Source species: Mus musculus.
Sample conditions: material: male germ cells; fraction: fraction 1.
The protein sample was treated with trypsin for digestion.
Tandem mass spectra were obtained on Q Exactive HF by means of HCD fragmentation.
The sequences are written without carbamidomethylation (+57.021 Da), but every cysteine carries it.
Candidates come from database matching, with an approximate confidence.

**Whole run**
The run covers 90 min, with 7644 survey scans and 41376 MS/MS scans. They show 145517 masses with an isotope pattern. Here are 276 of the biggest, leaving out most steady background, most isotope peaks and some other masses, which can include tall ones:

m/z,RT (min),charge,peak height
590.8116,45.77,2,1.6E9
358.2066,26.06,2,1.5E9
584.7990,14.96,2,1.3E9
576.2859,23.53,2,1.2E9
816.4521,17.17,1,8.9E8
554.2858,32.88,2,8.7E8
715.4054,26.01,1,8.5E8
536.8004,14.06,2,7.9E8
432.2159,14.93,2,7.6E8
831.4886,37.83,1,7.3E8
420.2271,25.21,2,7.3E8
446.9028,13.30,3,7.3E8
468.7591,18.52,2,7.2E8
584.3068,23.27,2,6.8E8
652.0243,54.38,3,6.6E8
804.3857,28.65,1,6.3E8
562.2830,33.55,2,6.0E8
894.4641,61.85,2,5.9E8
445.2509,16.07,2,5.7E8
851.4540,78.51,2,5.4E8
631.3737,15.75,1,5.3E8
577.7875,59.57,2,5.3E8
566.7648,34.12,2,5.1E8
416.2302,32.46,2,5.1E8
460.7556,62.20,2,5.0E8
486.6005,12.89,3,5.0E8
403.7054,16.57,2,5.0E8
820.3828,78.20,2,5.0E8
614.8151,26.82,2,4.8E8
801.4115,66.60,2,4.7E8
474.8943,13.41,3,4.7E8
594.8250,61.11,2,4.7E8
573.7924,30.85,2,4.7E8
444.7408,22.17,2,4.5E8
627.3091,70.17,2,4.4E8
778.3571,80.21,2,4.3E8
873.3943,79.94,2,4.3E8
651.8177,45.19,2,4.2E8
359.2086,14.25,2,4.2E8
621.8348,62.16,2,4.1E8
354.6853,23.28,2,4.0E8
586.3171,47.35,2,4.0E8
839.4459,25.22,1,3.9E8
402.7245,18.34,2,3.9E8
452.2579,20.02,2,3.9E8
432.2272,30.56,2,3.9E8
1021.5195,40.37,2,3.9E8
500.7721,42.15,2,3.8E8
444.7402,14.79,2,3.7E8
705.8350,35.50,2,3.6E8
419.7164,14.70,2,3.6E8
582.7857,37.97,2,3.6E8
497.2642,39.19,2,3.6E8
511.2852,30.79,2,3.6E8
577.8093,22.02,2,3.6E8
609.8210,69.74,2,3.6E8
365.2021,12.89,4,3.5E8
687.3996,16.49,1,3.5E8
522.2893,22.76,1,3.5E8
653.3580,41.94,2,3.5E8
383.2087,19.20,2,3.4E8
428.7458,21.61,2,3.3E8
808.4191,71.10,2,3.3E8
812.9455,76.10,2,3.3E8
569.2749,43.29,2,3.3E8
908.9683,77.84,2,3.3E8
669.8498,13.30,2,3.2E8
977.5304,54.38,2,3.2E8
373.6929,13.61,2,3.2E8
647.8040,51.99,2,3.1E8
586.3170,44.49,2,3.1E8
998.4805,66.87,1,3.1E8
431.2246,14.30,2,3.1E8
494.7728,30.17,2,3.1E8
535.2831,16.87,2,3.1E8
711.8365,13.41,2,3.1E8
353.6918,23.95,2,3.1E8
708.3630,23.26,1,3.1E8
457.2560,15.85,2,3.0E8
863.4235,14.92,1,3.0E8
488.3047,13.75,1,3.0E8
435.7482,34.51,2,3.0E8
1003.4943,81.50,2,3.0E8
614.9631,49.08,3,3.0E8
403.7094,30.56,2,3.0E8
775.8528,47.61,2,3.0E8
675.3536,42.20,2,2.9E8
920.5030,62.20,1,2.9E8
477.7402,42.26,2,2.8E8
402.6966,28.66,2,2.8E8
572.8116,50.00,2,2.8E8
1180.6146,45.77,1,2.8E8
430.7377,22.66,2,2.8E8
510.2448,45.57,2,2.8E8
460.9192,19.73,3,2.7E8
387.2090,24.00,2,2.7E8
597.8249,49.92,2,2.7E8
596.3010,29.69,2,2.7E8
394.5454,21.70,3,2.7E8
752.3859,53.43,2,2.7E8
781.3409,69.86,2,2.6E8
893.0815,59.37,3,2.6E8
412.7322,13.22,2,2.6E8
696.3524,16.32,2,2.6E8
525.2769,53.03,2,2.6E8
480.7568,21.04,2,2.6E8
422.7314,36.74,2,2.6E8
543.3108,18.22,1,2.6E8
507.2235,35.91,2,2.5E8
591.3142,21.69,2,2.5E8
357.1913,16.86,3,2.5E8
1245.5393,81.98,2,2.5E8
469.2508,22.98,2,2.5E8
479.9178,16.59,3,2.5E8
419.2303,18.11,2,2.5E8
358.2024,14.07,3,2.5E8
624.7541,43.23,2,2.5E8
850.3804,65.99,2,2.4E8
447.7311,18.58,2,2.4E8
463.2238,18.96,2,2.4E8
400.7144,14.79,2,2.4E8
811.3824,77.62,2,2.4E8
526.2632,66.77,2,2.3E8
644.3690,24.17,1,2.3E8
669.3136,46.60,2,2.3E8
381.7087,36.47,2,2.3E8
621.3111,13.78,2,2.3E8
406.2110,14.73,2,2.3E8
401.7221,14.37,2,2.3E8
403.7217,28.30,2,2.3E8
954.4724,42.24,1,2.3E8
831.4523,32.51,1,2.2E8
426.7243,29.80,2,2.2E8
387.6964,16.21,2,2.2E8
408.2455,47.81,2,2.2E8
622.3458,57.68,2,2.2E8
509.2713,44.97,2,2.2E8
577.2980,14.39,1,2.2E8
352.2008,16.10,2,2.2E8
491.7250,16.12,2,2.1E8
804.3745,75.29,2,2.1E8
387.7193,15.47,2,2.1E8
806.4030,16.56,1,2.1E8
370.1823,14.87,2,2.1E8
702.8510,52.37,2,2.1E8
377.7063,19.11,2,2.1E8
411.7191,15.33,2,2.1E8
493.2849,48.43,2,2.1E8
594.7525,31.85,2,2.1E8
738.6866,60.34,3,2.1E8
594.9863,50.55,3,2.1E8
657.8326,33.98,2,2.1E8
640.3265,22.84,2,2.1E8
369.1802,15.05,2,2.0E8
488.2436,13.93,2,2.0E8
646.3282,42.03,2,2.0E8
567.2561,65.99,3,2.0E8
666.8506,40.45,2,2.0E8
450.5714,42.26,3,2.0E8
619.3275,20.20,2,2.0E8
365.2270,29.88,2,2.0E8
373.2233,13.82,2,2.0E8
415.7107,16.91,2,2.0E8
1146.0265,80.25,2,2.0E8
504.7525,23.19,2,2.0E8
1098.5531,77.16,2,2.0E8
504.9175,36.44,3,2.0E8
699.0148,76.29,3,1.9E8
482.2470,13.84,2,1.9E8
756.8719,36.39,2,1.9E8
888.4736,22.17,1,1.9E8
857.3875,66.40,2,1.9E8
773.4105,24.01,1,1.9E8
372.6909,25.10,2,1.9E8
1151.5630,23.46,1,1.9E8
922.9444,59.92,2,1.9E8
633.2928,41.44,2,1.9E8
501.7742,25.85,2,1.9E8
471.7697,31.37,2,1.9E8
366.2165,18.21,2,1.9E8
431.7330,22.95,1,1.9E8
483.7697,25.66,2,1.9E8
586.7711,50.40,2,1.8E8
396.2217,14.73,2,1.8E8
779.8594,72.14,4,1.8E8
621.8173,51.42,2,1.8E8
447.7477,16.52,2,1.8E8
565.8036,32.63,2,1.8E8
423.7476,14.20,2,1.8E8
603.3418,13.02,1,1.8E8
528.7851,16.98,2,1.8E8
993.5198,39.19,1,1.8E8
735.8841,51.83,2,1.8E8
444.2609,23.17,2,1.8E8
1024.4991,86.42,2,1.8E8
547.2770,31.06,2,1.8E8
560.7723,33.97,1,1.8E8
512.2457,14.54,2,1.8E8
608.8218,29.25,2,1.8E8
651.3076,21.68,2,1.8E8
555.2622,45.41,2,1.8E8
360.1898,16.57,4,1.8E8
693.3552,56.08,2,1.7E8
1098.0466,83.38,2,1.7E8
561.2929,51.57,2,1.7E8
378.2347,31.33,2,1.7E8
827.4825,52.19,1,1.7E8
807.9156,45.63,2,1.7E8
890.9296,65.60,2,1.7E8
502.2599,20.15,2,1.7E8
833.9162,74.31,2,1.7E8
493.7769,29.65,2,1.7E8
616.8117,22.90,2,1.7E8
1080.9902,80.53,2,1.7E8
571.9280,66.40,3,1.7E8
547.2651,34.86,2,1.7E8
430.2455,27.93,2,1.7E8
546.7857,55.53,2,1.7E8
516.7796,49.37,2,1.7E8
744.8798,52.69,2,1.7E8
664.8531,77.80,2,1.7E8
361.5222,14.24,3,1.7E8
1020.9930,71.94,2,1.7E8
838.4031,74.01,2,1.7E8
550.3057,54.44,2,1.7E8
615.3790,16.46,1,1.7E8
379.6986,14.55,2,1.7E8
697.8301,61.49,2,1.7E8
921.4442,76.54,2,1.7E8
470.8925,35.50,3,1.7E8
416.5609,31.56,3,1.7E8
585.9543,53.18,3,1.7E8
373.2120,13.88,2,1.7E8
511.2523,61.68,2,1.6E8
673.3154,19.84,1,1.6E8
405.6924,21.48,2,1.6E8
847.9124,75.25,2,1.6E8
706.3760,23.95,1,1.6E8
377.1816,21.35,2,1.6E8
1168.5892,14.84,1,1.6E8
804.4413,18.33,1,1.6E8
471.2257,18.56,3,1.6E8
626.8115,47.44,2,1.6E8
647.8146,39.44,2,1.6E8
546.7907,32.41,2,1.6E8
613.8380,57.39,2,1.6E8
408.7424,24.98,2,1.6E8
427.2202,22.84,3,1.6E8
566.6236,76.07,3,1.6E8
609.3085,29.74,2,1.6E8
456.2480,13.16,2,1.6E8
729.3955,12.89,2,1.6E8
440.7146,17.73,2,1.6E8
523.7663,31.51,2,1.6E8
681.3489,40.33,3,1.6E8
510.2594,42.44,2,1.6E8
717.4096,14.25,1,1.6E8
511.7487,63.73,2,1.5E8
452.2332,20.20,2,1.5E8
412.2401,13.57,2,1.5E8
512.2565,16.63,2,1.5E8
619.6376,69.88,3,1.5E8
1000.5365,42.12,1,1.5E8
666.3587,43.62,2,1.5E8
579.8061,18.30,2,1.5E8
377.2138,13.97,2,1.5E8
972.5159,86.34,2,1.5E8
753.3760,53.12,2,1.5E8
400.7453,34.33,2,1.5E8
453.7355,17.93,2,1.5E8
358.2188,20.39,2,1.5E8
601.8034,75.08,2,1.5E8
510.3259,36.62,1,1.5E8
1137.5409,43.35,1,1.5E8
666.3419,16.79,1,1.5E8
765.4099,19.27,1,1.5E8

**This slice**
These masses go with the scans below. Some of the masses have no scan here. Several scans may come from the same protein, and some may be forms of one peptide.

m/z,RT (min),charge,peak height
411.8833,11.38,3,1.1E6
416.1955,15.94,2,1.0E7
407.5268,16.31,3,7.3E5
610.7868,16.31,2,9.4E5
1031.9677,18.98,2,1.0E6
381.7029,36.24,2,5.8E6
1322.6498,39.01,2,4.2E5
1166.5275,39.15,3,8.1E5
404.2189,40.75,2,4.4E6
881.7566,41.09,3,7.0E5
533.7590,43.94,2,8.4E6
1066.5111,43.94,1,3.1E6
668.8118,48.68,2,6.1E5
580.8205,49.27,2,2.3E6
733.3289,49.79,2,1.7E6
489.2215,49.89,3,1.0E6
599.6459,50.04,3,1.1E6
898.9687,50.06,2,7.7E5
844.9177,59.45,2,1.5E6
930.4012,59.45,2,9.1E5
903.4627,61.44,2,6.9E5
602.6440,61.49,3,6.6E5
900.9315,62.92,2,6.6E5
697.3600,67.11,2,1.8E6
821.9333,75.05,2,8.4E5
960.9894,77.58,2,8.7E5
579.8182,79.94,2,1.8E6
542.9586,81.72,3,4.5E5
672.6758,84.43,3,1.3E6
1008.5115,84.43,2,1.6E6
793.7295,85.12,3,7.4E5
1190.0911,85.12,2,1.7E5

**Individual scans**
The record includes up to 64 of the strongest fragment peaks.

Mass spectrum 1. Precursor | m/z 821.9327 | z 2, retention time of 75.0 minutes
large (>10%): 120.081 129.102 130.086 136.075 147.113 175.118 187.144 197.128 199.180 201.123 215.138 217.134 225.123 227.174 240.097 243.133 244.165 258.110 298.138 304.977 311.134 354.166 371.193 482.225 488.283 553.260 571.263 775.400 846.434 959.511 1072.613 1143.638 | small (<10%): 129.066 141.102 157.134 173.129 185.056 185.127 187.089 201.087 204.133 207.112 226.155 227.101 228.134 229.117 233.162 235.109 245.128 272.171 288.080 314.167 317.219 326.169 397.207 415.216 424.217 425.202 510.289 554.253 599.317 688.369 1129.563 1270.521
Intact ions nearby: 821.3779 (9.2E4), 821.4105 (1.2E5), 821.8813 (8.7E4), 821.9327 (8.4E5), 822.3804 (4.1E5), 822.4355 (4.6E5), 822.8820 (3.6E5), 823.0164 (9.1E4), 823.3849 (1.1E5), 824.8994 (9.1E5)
Peaks accounted for:
* 147.113 = y(1)+ +K
* 244.165 = y(2)+ +P
* 488.283 = y(4)+ +PF
* 688.369 = y(6)+ +AE
* 775.400 = y(7)+ +S
* 846.434 = y(8)+ +A
* 959.511 = y(9)+ +L
* 1072.613 = y(10)+ +L
* 1143.638 = y(11)+ +A
* 243.133 = b(2)+ +EL
* 571.263 = b(5)+ +EQA
* 129.102 = y(1)-H2O+
* 130.086 = y(1)-NH3+
* 226.155 = y(2)-H2O+
* 599.317 = y(5)-H2O+
* 415.216 = y(8)-NH3++
* 225.123 = b(2)-H2O+
* 354.166 = b(3)-H2O+
* 482.225 = b(4)-H2O+
* 553.260 = b(5)-H2O+
* 554.253 = b(5)-NH3+
* 215.138 = a(2)+
* 157.134 = int. AL-CO
* 185.127 = int. AL
* 199.180 = int. LL-CO
* 201.087 = int. AE
* 217.134 = int. PF-CO
* 227.101 = int. EP
* 227.174 = int. LL
* 240.097 = int. EQ-H2O
* 245.128 = int. PF
* 258.110 = int. EQ
* 298.138 = int. AEP
* 371.193 = int. LEQ
* 120.081 = immonium F
First choice: ELEQALLASAEPFPK
Probability: 0.99

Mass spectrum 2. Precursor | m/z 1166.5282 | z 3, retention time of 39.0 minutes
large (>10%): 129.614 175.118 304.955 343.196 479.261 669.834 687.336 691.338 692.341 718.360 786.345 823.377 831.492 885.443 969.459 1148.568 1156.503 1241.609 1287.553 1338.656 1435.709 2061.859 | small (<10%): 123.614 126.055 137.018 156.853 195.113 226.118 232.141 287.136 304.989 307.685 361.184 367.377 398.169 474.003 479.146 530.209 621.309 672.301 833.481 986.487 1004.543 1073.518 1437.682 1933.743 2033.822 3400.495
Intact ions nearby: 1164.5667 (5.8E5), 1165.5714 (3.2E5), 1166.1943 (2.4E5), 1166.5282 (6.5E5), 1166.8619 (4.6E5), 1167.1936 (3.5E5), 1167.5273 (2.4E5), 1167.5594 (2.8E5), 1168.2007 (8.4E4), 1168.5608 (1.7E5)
Peaks accounted for:
* 175.118 = y(1)+ +R
* 232.141 = y(2)+ +G
* 361.184 = y(3)+ +E
* 687.336 = y(7)+
* 885.443 = y(9)+ +PT
* 986.487 = y(10)+ +T
* 1073.518 = y(11)+ +S
* 1241.609 = y(13)+ +PA
* 621.309 = y(13)++
* 1338.656 = y(14)+ +P
* 669.834 = y(14)++
* 1435.709 = y(15)+ +P
* 718.360 = y(15)++
* 672.301 = b(6)+
* 786.345 = b(7)+ +N
* 1156.503 = b(10)+ +PCL
* 1287.553 = b(11)+ +M
* 2061.859 = b(19)+
* 287.136 = y(6)-NH3++
* 969.459 = y(10)-NH3+
* 195.113 = int. PP
* 226.118 = int. QP
First choice: RENNASNPCLMAENSSSAQPPPASTPTPAASEGR picked at isotope +1
Probability: 0.90

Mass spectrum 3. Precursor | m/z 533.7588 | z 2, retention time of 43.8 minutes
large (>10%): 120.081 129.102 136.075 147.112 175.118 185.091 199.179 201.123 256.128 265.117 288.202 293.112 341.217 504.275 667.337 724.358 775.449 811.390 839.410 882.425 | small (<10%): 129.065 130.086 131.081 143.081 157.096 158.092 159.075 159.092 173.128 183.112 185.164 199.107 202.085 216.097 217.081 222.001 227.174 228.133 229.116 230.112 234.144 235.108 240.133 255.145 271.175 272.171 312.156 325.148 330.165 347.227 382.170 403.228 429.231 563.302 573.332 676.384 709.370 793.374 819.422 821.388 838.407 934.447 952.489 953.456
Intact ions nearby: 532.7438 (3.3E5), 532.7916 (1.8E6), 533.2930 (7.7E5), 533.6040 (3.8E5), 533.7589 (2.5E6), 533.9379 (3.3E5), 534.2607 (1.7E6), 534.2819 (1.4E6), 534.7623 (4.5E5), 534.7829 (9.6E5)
Peaks accounted for:
* 175.118 = y(1)+ +R
* 288.202 = y(2)+ +L
* 403.228 = y(3)+ +D
* 504.275 = y(4)+ +T
* 667.337 = y(5)+ +Y
* 724.358 = y(6)+ +G
* 811.390 = y(7)+ +S
* 882.425 = y(8)+ +A
* 953.456 = y(9)+ +A
* 185.091 = b(2)+ +[Acetyl]-AA
* 256.128 = b(3)+ +A
* 158.092 = y(1)-NH3+
* 271.175 = y(2)-NH3+
* 793.374 = y(7)-H2O+
* 325.148 = b(4)-H2O+
* 382.170 = b(5)-H2O+
* 157.096 = a(2)+
* 228.133 = a(3)+
* 131.081 = int. AS-CO
* 143.081 = int. AA
* 159.075 = int. AS
* 201.123 = int. DL-CO
* 216.097 = int. ASG
* 217.081 = int. TD
* 229.116 = int. DL
* 230.112 = int. AAS
* 265.117 = int. YT
* 312.156 = int. TDL-H2O
* 330.165 = int. TDL
* 136.075 = immonium Y
First choice: [Acetyl]-AAASGYTDLR
Probability: 0.99

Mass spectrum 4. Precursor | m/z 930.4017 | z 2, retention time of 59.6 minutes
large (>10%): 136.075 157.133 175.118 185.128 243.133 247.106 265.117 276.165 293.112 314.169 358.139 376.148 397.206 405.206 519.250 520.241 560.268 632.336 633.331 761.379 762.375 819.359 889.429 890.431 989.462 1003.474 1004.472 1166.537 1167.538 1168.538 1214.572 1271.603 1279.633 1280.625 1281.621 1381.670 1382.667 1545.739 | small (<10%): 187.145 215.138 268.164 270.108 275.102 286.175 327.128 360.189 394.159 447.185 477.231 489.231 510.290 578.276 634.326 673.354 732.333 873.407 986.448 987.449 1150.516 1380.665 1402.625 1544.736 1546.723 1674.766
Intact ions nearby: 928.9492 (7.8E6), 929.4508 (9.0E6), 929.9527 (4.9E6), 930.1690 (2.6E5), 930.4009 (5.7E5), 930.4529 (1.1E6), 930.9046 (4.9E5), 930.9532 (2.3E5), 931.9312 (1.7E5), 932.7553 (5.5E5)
Peaks accounted for:
* 175.118 = y(1)+ +R
* 732.333 = y(6)+
* 819.359 = y(7)+ +S
* 989.462 = y(9)+ +GL
* 1214.572 = y(11)+ +PQ
* 1271.603 = y(12)+ +G
* 1402.625 = y(13)+ +M
* 327.128 = b(4)+
First choice: GPGDMMGPQGLSPEEMAR
Probability: 0.90
Probable second peptide in the scan: ALEYTIYNQELNETR, 2+, precursor 928.95. Ions: b(2)+ 185.128, y(2)+ 276.165, b(3)+ 314.169, y(3)+ 405.206, b(4)+ 477.231, y(4)+ 519.250, b(5)+ 578.276, y(5)+ 632.336, y(7)+ 889.429, y(8)+ 1003.474, y(9)+ 1166.537, y(11)+ 1380.665

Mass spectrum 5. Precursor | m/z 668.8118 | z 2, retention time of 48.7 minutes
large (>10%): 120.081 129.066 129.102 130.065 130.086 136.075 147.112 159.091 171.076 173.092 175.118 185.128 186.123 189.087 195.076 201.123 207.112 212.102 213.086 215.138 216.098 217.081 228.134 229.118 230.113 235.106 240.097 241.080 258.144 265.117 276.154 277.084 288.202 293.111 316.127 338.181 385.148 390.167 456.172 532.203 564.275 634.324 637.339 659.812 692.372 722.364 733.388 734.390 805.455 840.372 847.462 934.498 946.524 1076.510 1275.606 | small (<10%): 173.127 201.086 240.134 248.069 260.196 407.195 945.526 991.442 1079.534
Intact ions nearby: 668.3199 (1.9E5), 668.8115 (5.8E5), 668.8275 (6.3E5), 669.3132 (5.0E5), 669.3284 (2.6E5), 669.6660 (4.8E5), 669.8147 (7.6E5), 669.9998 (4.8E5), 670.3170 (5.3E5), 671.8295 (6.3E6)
Peaks accounted for:
* 147.112 = y(1)+ +K
* 276.154 = y(2)+ +E
* 407.195 = y(3)+ +M
* 634.324 = y(5)+ +NL
* 733.388 = y(6)+ +V
* 129.102 = y(1)-H2O+
* 130.086 = y(1)-NH3+
* 258.144 = y(2)-H2O+
* 390.167 = y(3)-NH3+
* 240.097 = b(2)-H2O+
* 241.080 = b(2)-NH3+
* 456.172 = b(4)-NH3+
* 230.113 = a(2)+
* 659.812 = precursor-H2O++
First choice: QETNMVNLMEK
Probability: 0.99

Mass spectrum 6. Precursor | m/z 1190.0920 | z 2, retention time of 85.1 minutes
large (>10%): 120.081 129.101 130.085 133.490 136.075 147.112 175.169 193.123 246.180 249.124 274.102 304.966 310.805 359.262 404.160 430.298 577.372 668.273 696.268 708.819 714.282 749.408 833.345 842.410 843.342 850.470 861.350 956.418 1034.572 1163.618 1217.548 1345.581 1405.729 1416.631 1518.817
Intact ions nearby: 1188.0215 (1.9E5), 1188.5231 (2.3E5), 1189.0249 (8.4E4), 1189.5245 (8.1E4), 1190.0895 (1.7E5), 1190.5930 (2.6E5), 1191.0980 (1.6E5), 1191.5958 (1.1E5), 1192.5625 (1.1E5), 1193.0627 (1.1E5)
Peaks accounted for:
* 147.112 = y(1)+ +K
* 246.180 = y(2)+ +V
* 359.262 = y(3)+ +L
* 430.298 = y(4)+ +A
* 577.372 = y(5)+ +F
* 749.408 = y(7)+ +GD
* 850.470 = y(8)+ +T
* 1034.572 = y(10)+ +AI
* 1163.618 = y(11)+ +E
* 1405.729 = y(13)+ +LE
* 1518.817 = y(14)+ +I
* 714.282 = b(6)+
* 861.350 = b(7)+ +F
* 1345.581 = b(11)+
* 1416.631 = b(12)+ +A
* 708.819 = b(12)++
* 129.101 = y(1)-H2O+
* 130.085 = y(1)-NH3+
* 696.268 = b(6)-H2O+
* 843.342 = b(7)-H2O+
* 956.418 = b(8)-H2O+
* 249.124 = a(2)+
* 833.345 = a(7)+
* 274.102 = int. TGD
* 120.081 = immonium F
First choice: EFN[Deamidated]GQHFILEEAITGDFALVK
Probability: 0.90

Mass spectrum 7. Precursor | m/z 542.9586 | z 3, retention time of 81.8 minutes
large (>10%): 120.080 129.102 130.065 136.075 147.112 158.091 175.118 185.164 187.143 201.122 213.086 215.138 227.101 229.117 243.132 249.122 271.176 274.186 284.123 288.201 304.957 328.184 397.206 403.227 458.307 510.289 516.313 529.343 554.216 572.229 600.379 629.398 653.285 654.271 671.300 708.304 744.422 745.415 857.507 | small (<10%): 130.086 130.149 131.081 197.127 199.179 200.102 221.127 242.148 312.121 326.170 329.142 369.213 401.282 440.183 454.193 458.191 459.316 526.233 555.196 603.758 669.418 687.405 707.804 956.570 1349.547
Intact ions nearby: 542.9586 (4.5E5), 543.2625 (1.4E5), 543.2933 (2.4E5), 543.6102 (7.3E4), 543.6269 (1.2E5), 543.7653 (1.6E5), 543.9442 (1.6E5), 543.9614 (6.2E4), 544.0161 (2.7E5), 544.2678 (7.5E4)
Peaks accounted for:
* 175.118 = y(1)+ +R
* 274.186 = y(2)+ +V
* 403.227 = y(3)+ +E
* 516.313 = y(4)+ +L
* 629.398 = y(5)+ +I
* 744.422 = y(6)+ +D
* 857.507 = y(7)+ +I
* 956.570 = y(8)+ +V
* 200.102 = b(2)+ +QA
* 329.142 = b(3)+ +E
* 458.191 = b(4)+ +E
* 572.229 = b(5)+ +N
* 671.300 = b(6)+ +V
* 158.091 = y(1)-NH3+
* 312.121 = b(3)-NH3+
* 440.183 = b(4)-H2O+
* 554.216 = b(5)-H2O+
* 555.196 = b(5)-NH3+
* 653.285 = b(6)-H2O+
* 654.271 = b(6)-NH3+
* 201.122 = int. ID-CO
* 215.138 = int. LE-CO
* 229.117 = int. ID
* 243.132 = int. LE
* 328.184 = int. VID
First choice: QAEENVVIDILEVR
Probability: 0.99

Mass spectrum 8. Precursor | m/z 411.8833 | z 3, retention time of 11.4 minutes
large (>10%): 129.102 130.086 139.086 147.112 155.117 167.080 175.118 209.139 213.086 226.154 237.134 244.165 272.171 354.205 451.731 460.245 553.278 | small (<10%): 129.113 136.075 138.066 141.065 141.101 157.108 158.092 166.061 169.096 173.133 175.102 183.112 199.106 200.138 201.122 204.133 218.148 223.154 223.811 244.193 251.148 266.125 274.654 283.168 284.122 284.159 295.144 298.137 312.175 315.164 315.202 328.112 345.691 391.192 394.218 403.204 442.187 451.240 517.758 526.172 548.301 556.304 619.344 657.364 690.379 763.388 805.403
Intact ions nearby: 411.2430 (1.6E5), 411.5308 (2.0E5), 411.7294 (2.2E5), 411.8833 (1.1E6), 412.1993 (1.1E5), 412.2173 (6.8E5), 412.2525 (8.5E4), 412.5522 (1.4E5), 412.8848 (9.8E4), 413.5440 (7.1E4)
Peaks accounted for:
* 175.118 = y(1)+ +R
* 272.171 = y(2)+ +P
* 283.168 = y(4)++ +HR
* 354.205 = y(6)++ +AA
* 460.245 = y(8)++ +PD
* 517.758 = y(9)++ +D
* 553.278 = y(10)++ +A
* 200.138 = b(2)+ +KA
* 315.164 = b(3)+ +D
* 157.108 = y(1)-H2O+
* 158.092 = y(1)-NH3+
* 548.301 = y(4)-NH3+
* 274.654 = y(4)-NH3++
* 619.344 = y(5)-NH3+
* 690.379 = y(6)-NH3+
* 345.691 = y(6)-NH3++
* 805.403 = y(7)-NH3+
* 403.204 = y(7)-NH3++
* 451.240 = y(8)-H2O++
* 451.731 = y(8)-NH3++
* 183.112 = b(2)-NH3+
* 298.137 = b(3)-NH3+
* 213.086 = int. DP
* 284.122 = int. ADP
* 328.112 = int. DPD
* 129.113 = immonium R
First choice: KADPDAAHRPR
Probability: 0.99

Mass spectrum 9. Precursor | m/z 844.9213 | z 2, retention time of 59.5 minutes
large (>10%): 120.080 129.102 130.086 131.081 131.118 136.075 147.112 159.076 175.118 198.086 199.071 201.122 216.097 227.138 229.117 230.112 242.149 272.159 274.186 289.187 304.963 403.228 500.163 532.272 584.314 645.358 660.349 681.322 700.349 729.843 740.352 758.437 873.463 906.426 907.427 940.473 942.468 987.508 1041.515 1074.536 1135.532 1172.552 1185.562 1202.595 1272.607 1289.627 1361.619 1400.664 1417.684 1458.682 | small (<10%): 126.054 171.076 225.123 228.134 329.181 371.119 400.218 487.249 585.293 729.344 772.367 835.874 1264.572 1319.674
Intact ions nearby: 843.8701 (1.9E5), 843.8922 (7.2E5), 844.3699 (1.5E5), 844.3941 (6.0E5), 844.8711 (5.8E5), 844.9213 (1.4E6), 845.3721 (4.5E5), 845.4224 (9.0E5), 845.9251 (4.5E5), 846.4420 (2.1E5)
Peaks accounted for:
* 175.118 = y(1)+ +R
* 274.186 = y(2)+ +V
* 403.228 = y(3)+ +E
* 532.272 = y(4)+ +E
* 645.358 = y(5)+ +L
* 758.437 = y(6)+ +L
* 873.463 = y(7)+ +D
* 987.508 = y(8)+ +N
* 1074.536 = y(9)+ +S
* 1202.595 = y(10)+ +Q
* 1289.627 = y(11)+ +S
* 1417.684 = y(12)+ +Q
* 159.076 = b(2)+ +SA
* 272.159 = b(3)+ +L
* 400.218 = b(4)+ +Q
* 487.249 = b(5)+ +S
* 1185.562 = y(10)-NH3+
* 1272.607 = y(11)-NH3+
* 1400.664 = y(12)-NH3+
* 131.081 = a(2)+
* 198.086 = int. QS-H2O
* 201.122 = int. DL-CO
* 216.097 = int. QS
* 229.117 = int. DL
* 242.149 = int. LQ
* 329.181 = int. LQS
First choice: SALQSQSNDLLEEVR
Probability: 0.99

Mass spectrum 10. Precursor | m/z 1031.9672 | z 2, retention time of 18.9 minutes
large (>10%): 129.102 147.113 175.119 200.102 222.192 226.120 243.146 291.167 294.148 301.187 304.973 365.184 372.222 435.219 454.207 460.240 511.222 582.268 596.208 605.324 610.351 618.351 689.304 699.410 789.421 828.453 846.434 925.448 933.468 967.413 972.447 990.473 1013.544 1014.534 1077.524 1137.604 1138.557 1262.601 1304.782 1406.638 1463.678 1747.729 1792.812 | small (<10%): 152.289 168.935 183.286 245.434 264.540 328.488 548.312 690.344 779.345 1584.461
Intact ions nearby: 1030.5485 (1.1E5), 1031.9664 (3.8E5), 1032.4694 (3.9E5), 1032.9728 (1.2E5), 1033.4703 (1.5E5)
Peaks accounted for:
* 147.113 = y(1)+ +K
* 291.167 = y(3)+ +GS
* 435.219 = y(5)+ +GS
* 548.312 = y(6)+ +L
* 605.324 = y(7)+ +G
* 789.421 = y(9)+ +PS
* 846.434 = y(10)+ +G
* 933.468 = y(11)+ +S
* 990.473 = y(12)+ +G
* 1077.524 = y(13)+ +S
* 1262.601 = y(16)+ +GGA
* 1406.638 = y(18)+ +GS
* 1463.678 = y(19)+ +G
* 1792.812 = y(24)+
* 200.102 = b(3)+ +AGA
* 129.102 = y(1)-H2O+
* 454.207 = b(7)-H2O+
* 511.222 = b(8)-H2O+
* 582.268 = b(9)-H2O+
First choice: AGAAGGSGAGGSGGASGSGPSGLGSGSK
Probability: 0.99

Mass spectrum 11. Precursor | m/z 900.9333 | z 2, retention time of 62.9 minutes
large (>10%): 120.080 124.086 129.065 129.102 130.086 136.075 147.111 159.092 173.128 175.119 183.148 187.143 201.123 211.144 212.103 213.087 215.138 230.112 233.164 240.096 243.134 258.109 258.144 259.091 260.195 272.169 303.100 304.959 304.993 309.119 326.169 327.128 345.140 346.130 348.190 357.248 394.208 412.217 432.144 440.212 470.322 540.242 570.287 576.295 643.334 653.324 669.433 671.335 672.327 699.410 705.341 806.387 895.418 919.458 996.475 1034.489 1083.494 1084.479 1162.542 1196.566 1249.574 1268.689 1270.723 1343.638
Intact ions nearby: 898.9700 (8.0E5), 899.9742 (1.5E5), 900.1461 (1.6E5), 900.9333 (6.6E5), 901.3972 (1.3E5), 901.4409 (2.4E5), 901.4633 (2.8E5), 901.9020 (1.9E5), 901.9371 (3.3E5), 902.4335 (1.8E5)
Peaks accounted for:
* 147.111 = y(1)+ +K
* 895.418 = y(8)+
* 996.475 = y(9)+ +T
* 1083.494 = y(10)+ +S
* 1196.566 = y(11)+ +L
* 1343.638 = y(12)+ +F
* 672.327 = y(12)++
* 258.109 = b(2)+ +EQ
* 345.140 = b(3)+ +S
* 129.102 = y(1)-H2O+
* 130.086 = y(1)-NH3+
* 258.144 = y(2)-NH3+
* 240.096 = b(2)-H2O+
* 327.128 = b(3)-H2O+
* 440.212 = b(4)-H2O+
* 230.112 = a(2)+
* 348.190 = int. SLF
* 120.080 = immonium F
First choice: EQSLFLSTDEGATFQK
Probability: 0.99

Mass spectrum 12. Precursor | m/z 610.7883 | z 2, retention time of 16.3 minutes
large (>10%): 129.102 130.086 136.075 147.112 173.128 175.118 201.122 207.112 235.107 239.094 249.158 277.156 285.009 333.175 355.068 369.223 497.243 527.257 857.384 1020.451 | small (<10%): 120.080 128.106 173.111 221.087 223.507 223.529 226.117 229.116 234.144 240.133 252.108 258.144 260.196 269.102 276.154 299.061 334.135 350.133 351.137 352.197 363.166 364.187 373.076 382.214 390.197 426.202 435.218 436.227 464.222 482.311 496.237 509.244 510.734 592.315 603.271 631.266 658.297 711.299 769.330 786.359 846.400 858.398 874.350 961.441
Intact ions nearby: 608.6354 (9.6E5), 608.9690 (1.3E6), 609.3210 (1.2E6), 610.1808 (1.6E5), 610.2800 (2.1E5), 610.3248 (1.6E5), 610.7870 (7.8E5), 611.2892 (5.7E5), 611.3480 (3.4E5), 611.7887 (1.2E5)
Peaks accounted for:
* 147.112 = y(1)+ +K
* 276.154 = y(2)+ +E
* 390.197 = y(3)+ +N
* 527.257 = y(4)+ +H
* 658.297 = y(5)+ +M
* 786.359 = y(6)+ +Q
* 857.384 = y(7)+ +A
* 1020.451 = y(8)+ +Y
* 510.734 = y(8)++
* 201.122 = b(2)+ +TV
* 364.187 = b(3)+ +Y
* 435.218 = b(4)+ +A
* 129.102 = y(1)-H2O+
* 130.086 = y(1)-NH3+
* 258.144 = y(2)-H2O+
* 509.244 = y(4)-H2O+
* 769.330 = y(6)-NH3+
* 173.128 = a(2)+
* 207.112 = int. YA-CO
* 235.107 = int. YA
* 252.108 = int. HN
* 363.166 = int. YAQ
* 136.075 = immonium Y
First choice: TVYAQMHNEK
Probability: 0.99

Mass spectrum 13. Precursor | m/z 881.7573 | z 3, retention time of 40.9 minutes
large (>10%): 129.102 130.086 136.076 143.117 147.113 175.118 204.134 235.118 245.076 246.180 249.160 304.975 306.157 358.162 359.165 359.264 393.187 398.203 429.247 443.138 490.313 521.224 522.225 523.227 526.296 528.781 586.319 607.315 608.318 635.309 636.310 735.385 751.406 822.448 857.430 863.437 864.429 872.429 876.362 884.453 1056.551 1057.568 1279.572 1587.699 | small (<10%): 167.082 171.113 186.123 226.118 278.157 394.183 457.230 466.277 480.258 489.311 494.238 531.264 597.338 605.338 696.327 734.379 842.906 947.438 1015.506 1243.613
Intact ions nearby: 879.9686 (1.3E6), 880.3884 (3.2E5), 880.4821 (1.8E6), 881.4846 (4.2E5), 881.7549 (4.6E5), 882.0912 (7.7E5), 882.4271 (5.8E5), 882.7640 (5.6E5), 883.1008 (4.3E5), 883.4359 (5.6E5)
Peaks accounted for:
* 147.113 = y(1)+ +K
* 204.134 = y(2)+ +G
* 429.247 = y(4)+ +PQ
* 526.296 = y(5)+ +P
* 597.338 = y(6)+ +A
* 751.406 = y(8)+ +PG
* 822.448 = y(9)+ +A
* 480.258 = y(10)++ +H
* 1056.551 = y(11)+ +P
* 528.781 = y(11)++
* 884.453 = y(18)++
* 443.138 = b(4)+
* 876.362 = b(8)+
* 1587.699 = b(15)+
* 129.102 = y(1)-H2O+
* 130.086 = y(1)-NH3+
* 186.123 = y(2)-H2O+
* 734.379 = y(8)-NH3+
* 522.225 = b(10)-NH3++
* 226.118 = int. APG
* 306.157 = int. PHA
* 531.264 = int. PHAPGA
First choice: PN[Deamidated]DDTFGKPSTPTEVPHAPGAPPQGK
Probability: 0.85

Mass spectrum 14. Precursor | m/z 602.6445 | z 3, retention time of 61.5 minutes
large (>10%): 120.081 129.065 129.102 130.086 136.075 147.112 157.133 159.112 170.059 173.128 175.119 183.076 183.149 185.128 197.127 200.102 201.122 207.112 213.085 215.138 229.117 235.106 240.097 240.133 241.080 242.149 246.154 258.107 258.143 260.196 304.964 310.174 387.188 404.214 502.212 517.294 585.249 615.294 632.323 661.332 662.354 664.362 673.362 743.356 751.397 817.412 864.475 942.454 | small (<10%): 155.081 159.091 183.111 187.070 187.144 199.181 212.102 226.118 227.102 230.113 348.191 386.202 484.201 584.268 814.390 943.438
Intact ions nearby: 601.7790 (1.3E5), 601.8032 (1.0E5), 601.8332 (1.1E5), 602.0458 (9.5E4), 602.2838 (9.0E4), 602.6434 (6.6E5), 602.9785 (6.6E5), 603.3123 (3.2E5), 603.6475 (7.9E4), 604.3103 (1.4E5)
Peaks accounted for:
* 147.112 = y(1)+ +K
* 404.214 = y(3)+ +QE
* 517.294 = y(4)+ +L
* 664.362 = y(5)+ +F
* 751.397 = y(6)+ +S
* 864.475 = y(7)+ +I
* 258.143 = b(2)+ +KE
* 387.188 = b(3)+ +E
* 502.212 = b(4)+ +D
* 615.294 = b(5)+ +L
* 743.356 = b(6)+ +Q
* 814.390 = b(7)+ +A
* 942.454 = b(8)+ +Q
* 129.102 = y(1)-H2O+
* 130.086 = y(1)-NH3+
* 386.202 = y(3)-H2O+
* 240.133 = b(2)-H2O+
* 484.201 = b(4)-H2O+
* 348.191 = int. ISF
* 120.081 = immonium F
First choice: KEEDLQAQISFLQEK
Probability: 0.99

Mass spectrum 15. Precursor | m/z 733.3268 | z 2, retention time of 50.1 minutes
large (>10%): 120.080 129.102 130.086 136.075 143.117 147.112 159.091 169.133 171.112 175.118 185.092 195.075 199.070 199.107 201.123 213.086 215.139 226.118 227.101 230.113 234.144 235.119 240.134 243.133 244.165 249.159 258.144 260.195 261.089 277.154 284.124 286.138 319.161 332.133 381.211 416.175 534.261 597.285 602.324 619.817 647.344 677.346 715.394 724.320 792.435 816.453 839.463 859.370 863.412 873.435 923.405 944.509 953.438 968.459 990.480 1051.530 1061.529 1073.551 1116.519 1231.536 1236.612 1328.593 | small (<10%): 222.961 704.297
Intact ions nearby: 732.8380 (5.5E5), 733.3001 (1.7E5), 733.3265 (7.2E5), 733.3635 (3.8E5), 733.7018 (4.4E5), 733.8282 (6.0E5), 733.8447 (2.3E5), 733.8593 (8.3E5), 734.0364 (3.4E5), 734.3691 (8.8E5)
Peaks accounted for:
* 147.112 = y(1)+ +K
* 234.144 = y(2)+ +S
* 381.211 = y(3)+ +F
* 597.285 = y(5)+ +SE
* 859.370 = y(7)+ +N[Deamidated]F
* 1116.519 = y(10)+ +ASV
* 1231.536 = y(11)+ +D
* 1328.593 = y(12)+ +P
* 235.119 = b(2)+ +HP
* 129.102 = y(1)-H2O+
* 130.086 = y(1)-NH3+
* 332.133 = b(3)-H2O+
* 704.297 = b(7)-H2O+
* 724.320 = precursor-H2O++
* 240.134 = int. ASV-H2O
* 258.144 = int. ASV
* 284.124 = int. PDA
* 120.080 = immonium F
First choice: HPDASVN[Deamidated]FSEFSK
Probability: 0.95

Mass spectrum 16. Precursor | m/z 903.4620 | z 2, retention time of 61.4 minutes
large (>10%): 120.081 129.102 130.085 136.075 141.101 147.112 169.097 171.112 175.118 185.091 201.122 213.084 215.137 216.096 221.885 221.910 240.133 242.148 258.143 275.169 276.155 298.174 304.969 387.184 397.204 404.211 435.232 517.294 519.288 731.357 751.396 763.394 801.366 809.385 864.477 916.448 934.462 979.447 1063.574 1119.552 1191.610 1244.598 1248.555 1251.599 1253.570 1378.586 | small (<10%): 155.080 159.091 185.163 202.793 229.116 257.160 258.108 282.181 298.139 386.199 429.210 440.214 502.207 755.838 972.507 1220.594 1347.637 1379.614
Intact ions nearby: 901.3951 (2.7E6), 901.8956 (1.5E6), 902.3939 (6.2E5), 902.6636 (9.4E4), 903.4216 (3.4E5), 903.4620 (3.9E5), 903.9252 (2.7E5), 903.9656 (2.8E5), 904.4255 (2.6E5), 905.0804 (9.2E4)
Same neutral mass as scan 14, in a different charge state and at about the same time. The peaks in common include scan 14's b(2)+, b(3)+, b(4)+, y(1)+, y(3)+, y(4)+, y(6)+ and y(7)+.
Peaks accounted for:
* 147.112 = y(1)+ +K
* 276.155 = y(2)+ +E
* 404.211 = y(3)+ +Q
* 517.294 = y(4)+ +L
* 751.396 = y(6)+ +SF
* 864.477 = y(7)+ +I
* 1063.574 = y(9)+ +AQ
* 258.143 = b(2)+ +KE
* 387.184 = b(3)+ +E
* 502.207 = b(4)+ +D
* 129.102 = y(1)-H2O+
* 130.085 = y(1)-NH3+
* 386.199 = y(3)-H2O+
* 240.133 = b(2)-H2O+
* 120.081 = immonium F
First choice: KEEDLQAQISFLQEK
Probability: 0.99

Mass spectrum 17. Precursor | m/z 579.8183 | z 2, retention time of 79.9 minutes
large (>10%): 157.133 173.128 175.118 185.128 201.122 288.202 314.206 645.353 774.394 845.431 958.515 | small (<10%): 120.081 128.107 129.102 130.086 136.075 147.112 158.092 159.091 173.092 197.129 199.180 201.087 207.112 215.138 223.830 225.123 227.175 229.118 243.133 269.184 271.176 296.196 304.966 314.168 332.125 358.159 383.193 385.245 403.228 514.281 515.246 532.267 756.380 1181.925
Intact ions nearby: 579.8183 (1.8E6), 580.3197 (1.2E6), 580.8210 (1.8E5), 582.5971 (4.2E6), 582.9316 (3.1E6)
Peaks accounted for:
* 175.118 = y(1)+ +R
* 288.202 = y(2)+ +L
* 403.228 = y(3)+ +D
* 532.267 = y(4)+ +E
* 645.353 = y(5)+ +I
* 774.394 = y(6)+ +E
* 845.431 = y(7)+ +A
* 958.515 = y(8)+ +L
* 201.122 = b(2)+ +SL
* 314.206 = b(3)+ +L
* 385.245 = b(4)+ +A
* 514.281 = b(5)+ +E
* 158.092 = y(1)-NH3+
* 271.176 = y(2)-NH3+
* 515.246 = y(4)-NH3+
* 756.380 = y(6)-H2O+
* 296.196 = b(3)-H2O+
* 173.128 = a(2)+
* 157.133 = int. LA-CO
* 173.092 = int. AE-CO
* 185.128 = int. LA
* 199.180 = int. LL-CO
* 201.087 = int. AE
* 215.138 = int. EI-CO
* 225.123 = int. EI-H2O
* 227.175 = int. LL
* 229.118 = int. DL
* 243.133 = int. EI
* 314.168 = int. LAE
* 358.159 = int. IED
First choice: SLLAEIEDLR
Probability: 0.99

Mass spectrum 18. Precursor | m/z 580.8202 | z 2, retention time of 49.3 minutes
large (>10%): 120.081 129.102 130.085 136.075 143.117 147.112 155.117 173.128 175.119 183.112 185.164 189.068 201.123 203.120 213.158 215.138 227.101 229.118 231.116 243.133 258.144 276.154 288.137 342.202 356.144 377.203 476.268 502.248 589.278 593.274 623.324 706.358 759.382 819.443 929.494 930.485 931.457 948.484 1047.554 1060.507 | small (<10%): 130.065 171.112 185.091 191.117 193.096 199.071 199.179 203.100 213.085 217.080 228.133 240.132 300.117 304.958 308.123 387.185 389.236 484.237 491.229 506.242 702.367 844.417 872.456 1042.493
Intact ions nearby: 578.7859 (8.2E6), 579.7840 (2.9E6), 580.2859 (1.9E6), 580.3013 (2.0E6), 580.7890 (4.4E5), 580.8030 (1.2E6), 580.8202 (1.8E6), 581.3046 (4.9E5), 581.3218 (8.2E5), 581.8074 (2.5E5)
Peaks accounted for:
* 147.112 = y(1)+ +K
* 276.154 = y(2)+ +E
* 377.203 = y(3)+ +T
* 506.242 = y(4)+ +E
* 593.274 = y(5)+ +S
* 706.358 = y(6)+ +L
* 819.443 = y(7)+ +L
* 948.484 = y(8)+ +E
* 1047.554 = y(9)+ +V
* 213.158 = b(2)+ +IV
* 342.202 = b(3)+ +E
* 129.102 = y(1)-H2O+
* 130.085 = y(1)-NH3+
* 258.144 = y(2)-H2O+
* 288.137 = y(5)-H2O++
* 931.457 = y(8)-NH3+
* 185.164 = a(2)+
First choice: IVELLSETEK
Probability: 0.99

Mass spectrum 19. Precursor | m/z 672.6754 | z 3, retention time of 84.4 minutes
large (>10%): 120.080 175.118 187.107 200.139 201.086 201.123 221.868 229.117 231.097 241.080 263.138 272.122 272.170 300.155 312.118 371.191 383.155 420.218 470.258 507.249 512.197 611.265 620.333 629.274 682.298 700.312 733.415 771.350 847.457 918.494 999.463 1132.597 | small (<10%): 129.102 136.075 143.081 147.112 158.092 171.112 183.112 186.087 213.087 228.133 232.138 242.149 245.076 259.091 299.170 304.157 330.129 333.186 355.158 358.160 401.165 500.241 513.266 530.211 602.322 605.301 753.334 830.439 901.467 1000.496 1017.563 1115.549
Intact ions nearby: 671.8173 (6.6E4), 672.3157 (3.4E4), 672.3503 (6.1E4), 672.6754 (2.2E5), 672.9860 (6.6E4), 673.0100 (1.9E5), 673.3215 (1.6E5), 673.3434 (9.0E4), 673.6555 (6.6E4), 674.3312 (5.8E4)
Peaks accounted for:
* 175.118 = y(1)+ +R
* 232.138 = y(2)+ +G
* 333.186 = y(3)+ +T
* 420.218 = y(4)+ +S
* 507.249 = y(5)+ +S
* 620.333 = y(6)+ +I
* 733.415 = y(7)+ +I
* 847.457 = y(8)+ +N
* 918.494 = y(9)+ +A
* 1017.563 = y(10)+ +V
* 1132.597 = y(11)+ +D
* 259.091 = b(2)+ +EE
* 330.129 = b(3)+ +A
* 401.165 = b(4)+ +A
* 530.211 = b(5)+ +E
* 629.274 = b(6)+ +V
* 700.312 = b(7)+ +A
* 771.350 = b(8)+ +A
* 999.463 = b(10)+ +LD
* 158.092 = y(1)-NH3+
* 602.322 = y(6)-H2O+
* 830.439 = y(8)-NH3+
* 901.467 = y(9)-NH3+
* 1115.549 = y(11)-NH3+
* 241.080 = b(2)-H2O+
* 312.118 = b(3)-H2O+
* 383.155 = b(4)-H2O+
* 512.197 = b(5)-H2O+
* 611.265 = b(6)-H2O+
* 682.298 = b(7)-H2O+
* 753.334 = b(8)-H2O+
* 231.097 = a(2)+
* 143.081 = int. AA
* 171.112 = int. VA
* 183.112 = int. IS-H2O
* 186.087 = int. AN
* 200.139 = int. NI-CO
* 201.086 = int. EA
* 201.123 = int. IS
* 228.133 = int. NI
* 229.117 = int. EV
* 242.149 = int. VAA
* 272.122 = int. EAA
* 299.170 = int. ANI
* 300.155 = int. AEV
* 371.191 = int. AAEV
First choice: EEAAEVAALDVANIISSTGR
Probability: 0.99

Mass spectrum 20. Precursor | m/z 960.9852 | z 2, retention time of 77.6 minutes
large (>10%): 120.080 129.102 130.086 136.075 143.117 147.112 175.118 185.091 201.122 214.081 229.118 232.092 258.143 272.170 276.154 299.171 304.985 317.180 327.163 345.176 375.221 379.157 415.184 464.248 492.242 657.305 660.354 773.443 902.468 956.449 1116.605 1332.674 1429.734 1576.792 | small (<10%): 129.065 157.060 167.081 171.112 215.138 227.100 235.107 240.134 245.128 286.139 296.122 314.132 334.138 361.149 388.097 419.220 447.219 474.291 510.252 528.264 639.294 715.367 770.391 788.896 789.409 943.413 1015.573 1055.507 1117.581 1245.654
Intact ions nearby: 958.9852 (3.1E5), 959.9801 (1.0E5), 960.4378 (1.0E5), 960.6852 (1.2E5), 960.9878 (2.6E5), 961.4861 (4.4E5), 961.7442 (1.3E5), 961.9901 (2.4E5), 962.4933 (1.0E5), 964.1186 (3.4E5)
Peaks accounted for:
* 147.112 = y(1)+ +K
* 276.154 = y(2)+ +E
* 375.221 = y(3)+ +V
* 474.291 = y(4)+ +V
* 660.354 = y(6)+ +GE
* 773.443 = y(7)+ +I
* 902.468 = y(8)+ +E
* 1015.573 = y(9)+ +L
* 1116.605 = y(10)+ +T
* 1245.654 = y(11)+ +E
* 1332.674 = y(12)+ +S
* 1429.734 = y(13)+ +P
* 715.367 = y(13)++
* 1576.792 = y(14)+ +F
* 788.896 = y(14)++
* 232.092 = b(3)+ +SSG
* 345.176 = b(4)+ +I
* 492.242 = b(5)+ +F
* 129.102 = y(1)-H2O+
* 130.086 = y(1)-NH3+
* 258.143 = y(2)-H2O+
* 157.060 = b(2)-H2O+
* 214.081 = b(3)-H2O+
* 327.163 = b(4)-H2O+
* 317.180 = a(4)+
* 464.248 = a(5)+
* 143.117 = int. GI-CO
* 167.081 = int. PS-H2O
* 171.112 = int. GI
* 185.091 = int. PS
* 201.122 = int. EV-CO
* 215.138 = int. TL
* 229.118 = int. EV
* 245.128 = int. FP
* 286.139 = int. GEV
* 296.122 = int. PSE-H2O
* 314.132 = int. PSE
* 528.264 = int. PSETL
* 657.305 = int. PSETLE
* 120.080 = immonium F
First choice: SSGIFPSETLEIGEVVEK
Probability: 0.99

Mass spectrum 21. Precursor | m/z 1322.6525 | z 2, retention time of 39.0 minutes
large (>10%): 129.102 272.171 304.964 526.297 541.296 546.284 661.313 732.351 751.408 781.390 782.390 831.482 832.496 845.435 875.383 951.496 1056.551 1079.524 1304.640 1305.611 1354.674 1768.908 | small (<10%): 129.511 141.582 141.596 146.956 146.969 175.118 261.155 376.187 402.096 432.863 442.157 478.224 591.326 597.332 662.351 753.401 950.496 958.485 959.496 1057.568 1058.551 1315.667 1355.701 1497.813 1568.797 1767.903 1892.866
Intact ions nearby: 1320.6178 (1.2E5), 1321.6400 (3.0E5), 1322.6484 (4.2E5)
Peaks accounted for:
* 526.297 = y(5)+
* 597.332 = y(6)+ +A
* 751.408 = y(8)+ +PG
* 959.496 = y(10)+ +HA
* 1056.551 = y(11)+ +P
* 1767.903 = y(18)+
* 442.157 = b(4)+
* 875.383 = b(8)+
* 129.102 = y(1)-H2O+
* 1768.908 = y(18)+ iso1
First choice: PNDDTFGKPSTPTEVPHAPGAPPQGK picked at isotope +2
Probability: 0.90

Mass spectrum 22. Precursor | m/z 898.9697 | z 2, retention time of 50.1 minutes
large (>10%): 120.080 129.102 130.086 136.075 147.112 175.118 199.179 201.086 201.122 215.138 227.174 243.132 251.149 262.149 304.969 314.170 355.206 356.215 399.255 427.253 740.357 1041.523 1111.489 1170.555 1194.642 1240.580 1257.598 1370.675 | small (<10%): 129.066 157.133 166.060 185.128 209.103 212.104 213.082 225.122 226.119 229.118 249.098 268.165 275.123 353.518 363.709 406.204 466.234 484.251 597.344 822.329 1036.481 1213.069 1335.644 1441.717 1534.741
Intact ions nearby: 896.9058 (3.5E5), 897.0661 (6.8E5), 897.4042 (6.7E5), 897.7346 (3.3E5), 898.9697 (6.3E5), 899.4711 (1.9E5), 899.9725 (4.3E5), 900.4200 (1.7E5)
Peaks accounted for:
* 147.112 = y(1)+ +K
* 355.206 = y(3)+ +HA
* 484.251 = y(4)+ +E
* 1041.523 = y(9)+
* 1170.555 = y(10)+ +E
* 1257.598 = y(11)+ +S
* 1370.675 = y(12)+ +I
* 1441.717 = y(13)+ +A
* 227.174 = b(2)+ +LL
* 356.215 = b(3)+ +E
* 427.253 = b(4)+ +A
* 129.102 = y(1)-H2O+
* 130.086 = y(1)-NH3+
* 201.122 = y(2)-NH3+
* 466.234 = y(4)-H2O+
* 1240.580 = y(11)-NH3+
* 199.179 = a(2)+
* 399.255 = a(4)+
* 157.133 = int. AI-CO
* 185.128 = int. AI
* 201.086 = int. EA
* 209.103 = int. HA
* 215.138 = int. LE-CO
* 225.122 = int. LE-H2O
* 243.132 = int. LE
* 314.170 = int. LEA
First choice: LLEAISETNTQLEHAK
Probability: 0.99

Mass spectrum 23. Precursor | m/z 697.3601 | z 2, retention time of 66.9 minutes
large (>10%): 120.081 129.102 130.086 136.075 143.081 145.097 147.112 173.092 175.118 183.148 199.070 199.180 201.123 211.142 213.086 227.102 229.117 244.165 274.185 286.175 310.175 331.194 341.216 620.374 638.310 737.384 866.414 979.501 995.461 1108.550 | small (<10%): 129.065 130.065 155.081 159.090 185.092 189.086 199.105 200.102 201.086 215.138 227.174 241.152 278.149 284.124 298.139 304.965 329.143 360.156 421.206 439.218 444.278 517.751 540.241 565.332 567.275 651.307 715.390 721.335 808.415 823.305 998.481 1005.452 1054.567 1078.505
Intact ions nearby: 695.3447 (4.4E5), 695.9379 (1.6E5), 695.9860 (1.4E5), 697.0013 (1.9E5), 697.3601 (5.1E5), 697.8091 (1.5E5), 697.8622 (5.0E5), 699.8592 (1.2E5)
Peaks accounted for:
* 147.112 = y(1)+ +K
* 310.175 = y(2)+ +Y
* 439.218 = y(3)+ +E
* 567.275 = y(4)+ +Q
* 638.310 = y(5)+ +A
* 737.384 = y(6)+ +V
* 866.414 = y(7)+ +E
* 995.461 = y(8)+ +E
* 1108.550 = y(9)+ +I
* 173.092 = b(2)+ +TA
* 286.175 = b(3)+ +L
* 129.102 = y(1)-H2O+
* 130.086 = y(1)-NH3+
* 421.206 = y(3)-H2O+
* 155.081 = b(2)-H2O+
* 145.097 = a(2)+
* 199.180 = int. LI-CO
* 200.102 = int. AQ
* 201.123 = int. EV-CO
* 227.174 = int. LI
* 229.117 = int. EV
* 329.143 = int. AQE
* 136.075 = immonium Y
First choice: TALIEEVAQEYK
Probability: 0.99

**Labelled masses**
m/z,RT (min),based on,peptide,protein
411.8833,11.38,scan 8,KADPDAAHRPR,Alkbh5
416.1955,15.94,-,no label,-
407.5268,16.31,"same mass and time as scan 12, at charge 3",TVYAQMHNEK,Sorcs2
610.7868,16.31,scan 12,TVYAQMHNEK,Sorcs2
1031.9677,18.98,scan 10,AGAAGGSGAGGSGGASGSGPSGLGSGSK,Dmrt1
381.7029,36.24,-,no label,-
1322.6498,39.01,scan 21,PNDDTFGKPSTPTEVPHAPGAPPQGK picked at isotope +2,Dmrt1
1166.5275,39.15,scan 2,RENNASNPCLMAENSSSAQPPPASTPTPAASEGR picked at isotope +1,Dmrt1
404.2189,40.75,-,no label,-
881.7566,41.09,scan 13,PN[Deamidated]DDTFGKPSTPTEVPHAPGAPPQGK,Dmrt1
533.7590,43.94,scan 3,[Acetyl]-AAASGYTDLR,Alkbh5
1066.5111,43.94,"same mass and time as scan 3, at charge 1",[Acetyl]-AAASGYTDLR,Alkbh5
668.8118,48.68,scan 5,QETNMVNLMEK,Akap9
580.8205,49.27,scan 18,IVELLSETEK,Akap9
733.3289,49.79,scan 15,HPDASVN[Deamidated]FSEFSK,Hmgb1
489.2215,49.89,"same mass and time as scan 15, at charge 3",HPDASVN[Deamidated]FSEFSK,Hmgb1
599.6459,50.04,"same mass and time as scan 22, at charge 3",LLEAISETNTQLEHAK,Akap9
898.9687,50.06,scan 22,LLEAISETNTQLEHAK,Akap9
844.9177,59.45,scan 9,SALQSQSNDLLEEVR,Akap9
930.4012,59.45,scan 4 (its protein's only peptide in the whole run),GPGDMMGPQGLSPEEMAR,Bcl9l (rests on one peptide)
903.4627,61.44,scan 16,KEEDLQAQISFLQEK,Akap9
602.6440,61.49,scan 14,KEEDLQAQISFLQEK,Akap9
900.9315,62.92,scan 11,EQSLFLSTDEGATFQK,Sorcs2
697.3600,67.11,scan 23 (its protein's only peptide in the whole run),TALIEEVAQEYK,Trim12a (rests on one peptide)
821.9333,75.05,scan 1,ELEQALLASAEPFPK,Akap9
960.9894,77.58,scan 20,SSGIFPSETLEIGEVVEK,Akap9
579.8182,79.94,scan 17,SLLAEIEDLR,Akap9
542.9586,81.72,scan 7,QAEENVVIDILEVR,Sorcs2
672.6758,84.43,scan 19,EEAAEVAALDVANIISSTGR,Hirip3
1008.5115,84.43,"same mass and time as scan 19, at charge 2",EEAAEVAALDVANIISSTGR,Hirip3
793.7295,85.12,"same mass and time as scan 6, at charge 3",EFN[Deamidated]GQHFILEEAITGDFALVK,Oxct1
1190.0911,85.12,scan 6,EFN[Deamidated]GQHFILEEAITGDFALVK,Oxct1

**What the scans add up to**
- Scans 1, 5, 9, 14, 16, 17, 18, 20 and 22: 8 peptides of A-kinase anchor protein 9 (Akap9, Q70FJ1). These scans cover residues 269-283, 503-517, 893-910, 1386-1396, 1817-1832, 2115-2129, 2982-2991 and 3250-3259 of its 3797 residues.
- Scans 2, 10, 13 and 21: 3 peptides of Doublesex- and mab-3-related transcription factor 1 (Dmrt1, Q9QZ59). These scans cover residues 2-27, 39-66 and 147-180 of its 374 residues.
- Scans 3 and 8: 2 peptides of RNA demethylase ALKBH5 (Alkbh5, Q3TSG4). These scans cover residues 2-11 and 329-339 of its 395 residues.
- Scans 7, 11 and 12: 3 peptides of VPS10 domain-containing receptor SorCS2 (Sorcs2, Q9EPR5). These scans cover residues 228-243, 436-449 and 1110-1119 of its 1159 residues.